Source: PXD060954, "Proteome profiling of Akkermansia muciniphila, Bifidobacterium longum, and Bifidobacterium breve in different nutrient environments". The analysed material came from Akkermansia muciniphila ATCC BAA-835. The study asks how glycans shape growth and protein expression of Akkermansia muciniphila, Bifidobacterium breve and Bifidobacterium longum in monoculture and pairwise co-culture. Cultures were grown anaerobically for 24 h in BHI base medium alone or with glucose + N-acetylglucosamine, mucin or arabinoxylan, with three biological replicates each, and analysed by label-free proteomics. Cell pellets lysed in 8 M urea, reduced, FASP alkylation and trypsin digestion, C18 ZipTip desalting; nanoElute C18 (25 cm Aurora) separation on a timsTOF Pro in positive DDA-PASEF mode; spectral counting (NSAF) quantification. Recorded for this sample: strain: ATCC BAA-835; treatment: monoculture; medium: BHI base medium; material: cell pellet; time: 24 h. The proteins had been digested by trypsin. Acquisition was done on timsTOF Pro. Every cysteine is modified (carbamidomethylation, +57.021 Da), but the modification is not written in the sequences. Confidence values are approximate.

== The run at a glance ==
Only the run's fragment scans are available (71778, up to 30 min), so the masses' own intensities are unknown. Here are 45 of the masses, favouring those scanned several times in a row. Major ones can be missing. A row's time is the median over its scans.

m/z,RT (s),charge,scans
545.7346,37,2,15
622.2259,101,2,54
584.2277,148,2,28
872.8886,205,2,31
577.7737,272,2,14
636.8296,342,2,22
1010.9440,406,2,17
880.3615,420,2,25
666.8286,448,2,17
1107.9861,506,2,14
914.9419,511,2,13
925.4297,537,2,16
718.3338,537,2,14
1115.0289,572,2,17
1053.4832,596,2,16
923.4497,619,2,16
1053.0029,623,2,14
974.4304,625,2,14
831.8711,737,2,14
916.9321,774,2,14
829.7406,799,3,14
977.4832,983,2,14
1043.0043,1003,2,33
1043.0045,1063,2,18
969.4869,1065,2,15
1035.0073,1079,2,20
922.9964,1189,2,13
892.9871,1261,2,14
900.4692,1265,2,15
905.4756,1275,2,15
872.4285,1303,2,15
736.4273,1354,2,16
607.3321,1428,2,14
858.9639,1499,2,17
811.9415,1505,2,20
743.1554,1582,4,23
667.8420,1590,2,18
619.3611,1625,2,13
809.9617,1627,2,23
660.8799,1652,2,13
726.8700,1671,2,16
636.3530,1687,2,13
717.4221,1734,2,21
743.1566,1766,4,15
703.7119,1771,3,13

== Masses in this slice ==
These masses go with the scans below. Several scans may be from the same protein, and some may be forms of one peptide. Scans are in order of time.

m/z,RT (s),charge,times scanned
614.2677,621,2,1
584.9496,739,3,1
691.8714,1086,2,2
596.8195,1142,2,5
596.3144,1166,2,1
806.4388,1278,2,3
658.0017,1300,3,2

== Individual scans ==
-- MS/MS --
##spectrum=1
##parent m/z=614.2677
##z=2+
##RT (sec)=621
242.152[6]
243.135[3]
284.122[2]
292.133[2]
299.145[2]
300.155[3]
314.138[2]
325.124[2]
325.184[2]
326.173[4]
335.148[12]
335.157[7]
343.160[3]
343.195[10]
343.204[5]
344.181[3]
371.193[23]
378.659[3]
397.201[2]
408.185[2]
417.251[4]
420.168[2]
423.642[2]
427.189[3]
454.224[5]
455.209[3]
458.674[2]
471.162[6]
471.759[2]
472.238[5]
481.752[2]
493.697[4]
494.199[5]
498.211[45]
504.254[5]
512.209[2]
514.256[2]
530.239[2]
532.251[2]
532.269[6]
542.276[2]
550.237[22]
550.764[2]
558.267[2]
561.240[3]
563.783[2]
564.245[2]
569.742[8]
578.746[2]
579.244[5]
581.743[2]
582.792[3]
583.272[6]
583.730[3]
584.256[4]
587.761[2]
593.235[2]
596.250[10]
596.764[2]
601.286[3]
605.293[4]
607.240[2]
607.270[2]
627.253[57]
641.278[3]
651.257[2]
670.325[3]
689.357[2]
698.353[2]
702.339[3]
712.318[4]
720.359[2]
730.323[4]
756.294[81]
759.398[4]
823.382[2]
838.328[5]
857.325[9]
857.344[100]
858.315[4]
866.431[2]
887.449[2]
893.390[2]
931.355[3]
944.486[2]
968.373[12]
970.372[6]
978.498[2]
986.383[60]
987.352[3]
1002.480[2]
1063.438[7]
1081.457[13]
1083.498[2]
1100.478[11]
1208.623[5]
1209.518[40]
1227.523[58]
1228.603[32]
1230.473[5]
Rank 1: AGLETEEYCR (confidence 0.99)
Source protein: Siroheme decarboxylase (Amuc_0542, B2UP10)
Identified fragments:
857.344 → y6
756.294 → y5
986.383 → y7
1227.523 → precursor
627.253 → y4
498.211 → y3
371.193 → b4
550.237 → y8^2+
1081.457 → y8-18
335.148 → y2
968.373 → y7-18
343.195 → a4
569.742 → y9-18^2+
242.152 → b3
583.272 → b6-18
454.224 → b5-18
472.238 → b5
494.199 → y7^2+ isotope
493.697 → y7^2+
730.323 → b7
712.318 → b7-18
326.173 → int. LET-18
344.181 → int. LET
300.155 → int. GLE
243.135 → int. LE
601.286 → b6
578.746 → y9^2+
893.390 → b8
420.168 → y6-18^2+

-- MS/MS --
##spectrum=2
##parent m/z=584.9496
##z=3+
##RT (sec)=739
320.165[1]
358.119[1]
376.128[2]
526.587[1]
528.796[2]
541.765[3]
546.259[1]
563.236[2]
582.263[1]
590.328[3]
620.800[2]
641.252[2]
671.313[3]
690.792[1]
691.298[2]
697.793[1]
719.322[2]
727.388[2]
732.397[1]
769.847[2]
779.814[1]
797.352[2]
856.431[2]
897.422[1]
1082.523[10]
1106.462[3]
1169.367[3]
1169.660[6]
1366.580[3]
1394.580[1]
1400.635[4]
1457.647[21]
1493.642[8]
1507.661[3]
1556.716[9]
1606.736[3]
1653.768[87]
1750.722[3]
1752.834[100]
Rank 1: VPVGCGTPEEHCGILK (confidence 0.99)
Source protein: Siroheme decarboxylase (Amuc_0542, B2UP10)
Identified fragments:
1752.834 → precursor
1653.768 → y15
1457.647 → y13
1082.523 → y9
1556.716 → y14
1493.642 → b14
1400.635 → y12
590.328 → y5
541.765 → y9^2+
1606.736 → b15
671.313 → b7
620.800 → y11^2+
727.388 → y6
769.847 → y14-18^2+
856.431 → y7
376.128 → int. GCGT
582.263 → b11^2+
897.422 → b9
690.792 → b13^2+

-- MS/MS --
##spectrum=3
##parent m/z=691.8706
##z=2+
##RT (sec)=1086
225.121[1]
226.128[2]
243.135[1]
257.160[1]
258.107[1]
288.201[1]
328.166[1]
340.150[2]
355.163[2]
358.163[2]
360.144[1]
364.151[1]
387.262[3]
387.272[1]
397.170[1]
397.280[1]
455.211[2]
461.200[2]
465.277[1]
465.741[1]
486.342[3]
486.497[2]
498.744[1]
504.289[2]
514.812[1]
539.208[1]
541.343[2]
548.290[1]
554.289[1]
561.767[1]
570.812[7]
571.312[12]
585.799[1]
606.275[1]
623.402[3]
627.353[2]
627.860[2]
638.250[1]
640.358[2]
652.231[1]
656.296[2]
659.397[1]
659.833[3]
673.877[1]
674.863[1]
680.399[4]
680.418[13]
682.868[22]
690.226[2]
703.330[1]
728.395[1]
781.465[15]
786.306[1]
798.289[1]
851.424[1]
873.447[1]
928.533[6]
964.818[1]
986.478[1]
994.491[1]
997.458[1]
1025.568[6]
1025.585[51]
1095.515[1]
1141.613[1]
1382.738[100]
Rank 1: ELDPFTGHVVLR (confidence 0.99)
Source protein: Siroheme decarboxylase (Amuc_0542, B2UP10)
Identified fragments:
1382.738 → precursor
1025.585 → y9
682.868 → precursor-18^2+
781.465 → y7
680.418 → y6
570.812 → y10^2+
928.533 → y8
623.402 → y5
486.342 → y4
461.200 → int. DPFT
340.150 → b3-18
455.211 → b4
504.289 → y9-18^2+
358.163 → b3
627.860 → y11^2+ isotope
627.353 → y11^2+
387.272 → y3
225.121 → b2-18
243.135 → b2
288.201 → y2
498.744 → b9^2+
703.330 → b6

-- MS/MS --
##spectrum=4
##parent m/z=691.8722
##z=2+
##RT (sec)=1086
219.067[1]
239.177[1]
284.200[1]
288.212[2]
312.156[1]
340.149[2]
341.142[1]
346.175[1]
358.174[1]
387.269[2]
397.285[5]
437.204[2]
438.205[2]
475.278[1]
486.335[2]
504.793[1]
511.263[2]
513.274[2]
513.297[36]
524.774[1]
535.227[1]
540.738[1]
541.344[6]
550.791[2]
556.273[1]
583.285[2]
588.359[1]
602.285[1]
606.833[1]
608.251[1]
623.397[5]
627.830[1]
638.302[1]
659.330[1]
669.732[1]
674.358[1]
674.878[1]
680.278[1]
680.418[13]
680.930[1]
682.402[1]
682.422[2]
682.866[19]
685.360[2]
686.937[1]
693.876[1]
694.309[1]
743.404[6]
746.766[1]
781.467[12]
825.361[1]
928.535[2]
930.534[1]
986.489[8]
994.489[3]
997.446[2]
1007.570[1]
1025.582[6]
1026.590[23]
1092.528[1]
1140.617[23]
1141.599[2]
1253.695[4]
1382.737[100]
The same precursor as scan 3 and at about the same time. Recurring here: that scan's y3, y4, y5, y6, y7, y8 and y9.
Rank 1: ELDPFTGHVVLR (confidence 0.99)
Source protein: Siroheme decarboxylase (Amuc_0542, B2UP10)
Identified fragments:
1382.737 → precursor
513.297 → y9^2+
1140.617 → y10
682.866 → precursor-18^2+
680.418 → y6
781.467 → y7
1025.582 → y9
623.397 → y5
1253.695 → y11
486.335 → y4
928.535 → y8
387.269 → y3
340.149 → b3-18
437.204 → b4-18
1007.570 → y9-18
346.175 → int. PFT
602.285 → b5

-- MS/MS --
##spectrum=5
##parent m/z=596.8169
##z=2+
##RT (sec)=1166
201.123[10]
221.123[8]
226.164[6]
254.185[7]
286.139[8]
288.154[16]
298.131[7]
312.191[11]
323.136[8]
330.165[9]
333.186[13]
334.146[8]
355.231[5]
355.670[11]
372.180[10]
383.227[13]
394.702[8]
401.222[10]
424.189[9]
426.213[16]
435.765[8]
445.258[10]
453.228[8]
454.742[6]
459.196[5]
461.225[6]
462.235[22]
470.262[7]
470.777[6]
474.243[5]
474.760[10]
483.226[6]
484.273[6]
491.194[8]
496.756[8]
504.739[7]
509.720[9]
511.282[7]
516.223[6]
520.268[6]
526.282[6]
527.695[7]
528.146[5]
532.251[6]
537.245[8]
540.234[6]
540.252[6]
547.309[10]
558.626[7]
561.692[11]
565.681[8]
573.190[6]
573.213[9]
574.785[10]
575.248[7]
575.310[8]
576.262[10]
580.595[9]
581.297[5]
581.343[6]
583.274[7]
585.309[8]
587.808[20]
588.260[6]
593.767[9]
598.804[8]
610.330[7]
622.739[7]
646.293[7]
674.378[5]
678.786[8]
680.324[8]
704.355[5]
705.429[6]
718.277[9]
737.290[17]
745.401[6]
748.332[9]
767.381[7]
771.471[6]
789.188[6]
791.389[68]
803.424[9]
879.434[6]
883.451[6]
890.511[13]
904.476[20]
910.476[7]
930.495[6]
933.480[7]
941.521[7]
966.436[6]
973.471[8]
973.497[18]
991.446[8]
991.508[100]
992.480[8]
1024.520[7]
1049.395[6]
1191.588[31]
Rank 1: TVSLSELEWK with an M+1 precursor (confidence 0.99)
Source protein: Siroheme decarboxylase (Amuc_0542, B2UP10)
Identified fragments:
991.508 → y8
791.389 → y6
462.235 → y3
904.476 → y7
587.808 → precursor-17^2+
973.497 → y8-18
288.154 → b3
333.186 → y2
383.227 → b4-18
201.123 → b2
330.165 → int. LSE
575.310 → y4
470.262 → b5-18
704.355 → y5

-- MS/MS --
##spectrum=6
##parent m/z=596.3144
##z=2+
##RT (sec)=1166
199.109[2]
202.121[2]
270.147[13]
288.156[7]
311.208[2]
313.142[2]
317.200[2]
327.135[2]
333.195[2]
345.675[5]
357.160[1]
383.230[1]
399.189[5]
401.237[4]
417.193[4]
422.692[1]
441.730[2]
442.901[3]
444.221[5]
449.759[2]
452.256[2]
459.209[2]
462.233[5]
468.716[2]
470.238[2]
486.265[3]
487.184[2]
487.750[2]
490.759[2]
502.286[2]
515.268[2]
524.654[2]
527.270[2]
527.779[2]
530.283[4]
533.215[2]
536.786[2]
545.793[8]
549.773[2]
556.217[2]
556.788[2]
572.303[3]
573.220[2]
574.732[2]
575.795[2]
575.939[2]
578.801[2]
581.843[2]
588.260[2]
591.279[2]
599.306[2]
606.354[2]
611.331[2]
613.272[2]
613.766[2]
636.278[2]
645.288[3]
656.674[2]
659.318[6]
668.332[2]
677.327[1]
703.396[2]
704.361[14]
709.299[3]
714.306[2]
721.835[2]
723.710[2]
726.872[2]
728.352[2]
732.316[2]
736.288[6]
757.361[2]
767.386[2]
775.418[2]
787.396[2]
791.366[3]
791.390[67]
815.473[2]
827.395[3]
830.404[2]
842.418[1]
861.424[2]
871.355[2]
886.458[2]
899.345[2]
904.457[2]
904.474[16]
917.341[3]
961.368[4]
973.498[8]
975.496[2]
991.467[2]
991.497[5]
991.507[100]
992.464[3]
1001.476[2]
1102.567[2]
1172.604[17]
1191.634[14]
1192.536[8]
Rank 1: TVSLSELEWK (confidence 0.99)
Source protein: Siroheme decarboxylase (Amuc_0542, B2UP10)
Identified fragments:
991.507 → y8
791.390 → y6
904.474 → y7
704.361 → y5
270.147 → b3-18
973.498 → y8-18
545.793 → y9^2+
288.156 → b3
444.221 → y3-18
462.233 → y3
401.237 → b4
487.750 → y8-17^2+
536.786 → y9-18^2+
459.209 → int. SELE
599.306 → b6-18
333.195 → y2
886.458 → y7-18
383.230 → b4-18

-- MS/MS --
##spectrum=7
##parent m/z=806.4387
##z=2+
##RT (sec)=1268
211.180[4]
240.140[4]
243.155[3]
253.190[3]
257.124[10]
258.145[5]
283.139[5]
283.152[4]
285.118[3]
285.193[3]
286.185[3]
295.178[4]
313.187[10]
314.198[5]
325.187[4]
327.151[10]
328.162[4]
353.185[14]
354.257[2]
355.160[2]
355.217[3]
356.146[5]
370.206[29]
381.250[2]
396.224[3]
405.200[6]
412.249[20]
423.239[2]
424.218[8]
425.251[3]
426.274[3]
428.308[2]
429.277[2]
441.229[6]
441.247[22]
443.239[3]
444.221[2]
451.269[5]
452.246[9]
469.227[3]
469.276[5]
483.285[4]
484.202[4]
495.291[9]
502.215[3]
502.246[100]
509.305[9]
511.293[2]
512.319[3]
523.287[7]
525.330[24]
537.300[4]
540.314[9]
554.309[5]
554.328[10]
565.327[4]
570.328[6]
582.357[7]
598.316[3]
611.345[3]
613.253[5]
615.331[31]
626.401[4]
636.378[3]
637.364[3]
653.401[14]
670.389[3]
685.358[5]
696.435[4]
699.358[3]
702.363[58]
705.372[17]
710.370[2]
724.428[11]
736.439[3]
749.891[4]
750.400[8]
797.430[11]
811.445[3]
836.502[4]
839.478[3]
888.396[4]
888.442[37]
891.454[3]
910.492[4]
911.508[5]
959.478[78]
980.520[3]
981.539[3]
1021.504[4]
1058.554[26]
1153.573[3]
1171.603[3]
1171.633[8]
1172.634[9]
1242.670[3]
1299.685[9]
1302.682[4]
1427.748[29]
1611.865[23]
Rank 1: LAQGALVAWSLPEEK (confidence 0.99)
Source protein: Siroheme decarboxylase (Amuc_0542, B2UP10)
Identified fragments:
502.246 → y4
959.478 → y8
702.363 → y6
888.442 → y7
615.331 → y5
1427.748 → y13
370.206 → b4
1058.554 → y9
1611.865 → precursor
441.247 → b5
705.372 → y13-18^2+
653.401 → b7
353.185 → b4-17
797.430 → precursor-18^2+
724.428 → b8
554.328 → b6
257.124 → int. AQG
313.187 → b3
1172.634 → y10 isotope
1299.685 → y12
1171.633 → y10
424.218 → b5-17
405.200 → y3
356.146 → int. PEE
258.145 → y2-18
696.435 → a8
295.178 → b3-18
749.891 → y14^2+
328.162 → int. AQGA
537.300 → b6-17
285.193 → a3
980.520 → b10-17
598.316 → y5-17
1242.670 → y11
636.378 → b7-17
469.227 → int. LPEE
423.239 → b5-18
444.221 → int. VAWS

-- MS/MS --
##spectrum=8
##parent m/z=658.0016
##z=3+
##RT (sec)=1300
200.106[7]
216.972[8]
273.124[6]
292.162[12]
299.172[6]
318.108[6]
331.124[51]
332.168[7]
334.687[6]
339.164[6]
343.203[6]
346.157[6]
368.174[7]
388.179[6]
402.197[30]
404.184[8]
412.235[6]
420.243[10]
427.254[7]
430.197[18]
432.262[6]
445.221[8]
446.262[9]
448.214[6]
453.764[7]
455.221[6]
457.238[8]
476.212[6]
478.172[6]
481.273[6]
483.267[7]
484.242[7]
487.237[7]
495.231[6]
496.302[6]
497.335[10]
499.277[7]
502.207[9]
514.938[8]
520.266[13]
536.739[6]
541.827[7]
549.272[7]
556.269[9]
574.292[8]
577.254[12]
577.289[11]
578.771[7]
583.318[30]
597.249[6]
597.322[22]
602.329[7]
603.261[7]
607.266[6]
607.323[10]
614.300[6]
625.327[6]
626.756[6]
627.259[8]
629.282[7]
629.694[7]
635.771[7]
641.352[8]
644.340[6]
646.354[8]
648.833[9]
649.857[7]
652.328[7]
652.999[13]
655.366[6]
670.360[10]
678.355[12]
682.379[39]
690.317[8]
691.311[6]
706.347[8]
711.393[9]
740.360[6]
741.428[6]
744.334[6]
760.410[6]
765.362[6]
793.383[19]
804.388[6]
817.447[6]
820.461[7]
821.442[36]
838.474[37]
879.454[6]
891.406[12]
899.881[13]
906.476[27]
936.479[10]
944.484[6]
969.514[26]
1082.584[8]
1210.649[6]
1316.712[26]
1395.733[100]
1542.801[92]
Rank 1: TGGDVFGGAQIMGVVHGLEK (confidence 0.99)
Source protein: Siroheme decarboxylase (Amuc_0542, B2UP10)
Identified fragments:
1395.733 → y14
1542.801 → y15
331.124 → b4
682.379 → y6
838.474 → y8
821.442 → y16^2+
402.197 → a5
583.318 → y5
969.514 → y9
597.322 → y11-17^2+
430.197 → b5
577.254 → b6
292.162 → y5^2+
446.262 → y4
1082.584 → y10
641.352 → y12^2+
820.461 → y8-18
652.328 → precursor-17^3+
744.334 → b9-18
1210.649 → y11
691.311 → b8

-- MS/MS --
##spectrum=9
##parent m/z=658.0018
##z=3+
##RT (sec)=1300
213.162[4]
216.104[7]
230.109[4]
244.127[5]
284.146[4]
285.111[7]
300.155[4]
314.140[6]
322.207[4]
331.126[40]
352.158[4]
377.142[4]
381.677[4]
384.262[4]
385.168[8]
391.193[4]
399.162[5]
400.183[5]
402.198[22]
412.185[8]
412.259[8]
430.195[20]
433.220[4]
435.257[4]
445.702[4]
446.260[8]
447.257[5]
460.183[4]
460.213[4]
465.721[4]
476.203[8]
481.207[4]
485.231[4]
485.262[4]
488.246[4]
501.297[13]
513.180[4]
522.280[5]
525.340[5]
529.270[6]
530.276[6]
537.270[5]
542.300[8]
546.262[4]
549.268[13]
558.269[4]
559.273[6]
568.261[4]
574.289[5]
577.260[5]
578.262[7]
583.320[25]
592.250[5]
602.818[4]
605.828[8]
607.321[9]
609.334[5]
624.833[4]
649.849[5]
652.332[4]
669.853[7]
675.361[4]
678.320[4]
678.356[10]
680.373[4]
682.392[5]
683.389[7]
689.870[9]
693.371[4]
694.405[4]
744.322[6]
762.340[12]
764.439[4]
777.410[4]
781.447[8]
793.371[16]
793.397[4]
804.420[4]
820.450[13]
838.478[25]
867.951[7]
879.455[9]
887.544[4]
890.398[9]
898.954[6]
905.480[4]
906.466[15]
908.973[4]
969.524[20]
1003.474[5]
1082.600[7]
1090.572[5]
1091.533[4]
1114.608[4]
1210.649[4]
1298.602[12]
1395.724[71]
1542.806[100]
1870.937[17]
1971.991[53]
The same precursor as scan 8 and at about the same time. The peaks in common include that scan's y5, y6, y8, y9, y10, y11, y14 and y15.
Rank 1: TGGDVFGGAQIMGVVHGLEK (confidence 0.99)
Source protein: Siroheme decarboxylase (Amuc_0542, B2UP10)
Identified fragments:
1542.806 → y15
1395.724 → y14
1971.991 → precursor
331.126 → b4
838.478 → y8
583.320 → y5
402.198 → a5
430.195 → b5
969.524 → y9
1870.937 → y19
549.268 → a6
762.340 → b9
890.398 → b10
689.870 → y14-17^2+
781.447 → y7
412.185 → b5-18
446.260 → y4
605.828 → y11^2+
669.853 → y13^2+
1082.600 → y10
898.954 → y18-17^2+
744.322 → b9-18
577.260 → b6
682.392 → y6
1003.474 → b11
485.262 → y9^2+
1210.649 → y11
764.439 → y7-17
300.155 → int. GLE
652.332 → precursor-17^3+
Likely interfering peptide: ILGQLNAGDLFR (2+, m/z 658.87): b5 525.340, y5 607.321, y6 678.356, y8 905.480

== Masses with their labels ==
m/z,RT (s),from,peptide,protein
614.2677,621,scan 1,AGLETEEYCR,Siroheme decarboxylase (B2UP10)
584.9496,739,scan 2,VPVGCGTPEEHCGILK,Siroheme decarboxylase (B2UP10)
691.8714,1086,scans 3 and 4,ELDPFTGHVVLR,Siroheme decarboxylase (B2UP10)
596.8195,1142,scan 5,TVSLSELEWK with an M+1 precursor,Siroheme decarboxylase (B2UP10)
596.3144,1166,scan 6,TVSLSELEWK,Siroheme decarboxylase (B2UP10)
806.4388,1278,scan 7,LAQGALVAWSLPEEK,Siroheme decarboxylase (B2UP10)
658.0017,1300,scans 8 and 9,TGGDVFGGAQIMGVVHGLEK,Siroheme decarboxylase (B2UP10)

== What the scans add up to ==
- Scans 1, 2, 3, 4, 5, 6, 7, 8 and 9: 6 peptides of Siroheme decarboxylase (Amuc_0542, B2UP10). These scans cover residues 71-85, 95-106, 125-140, 186-195, 221-230 and 296-315 of its 373 residues.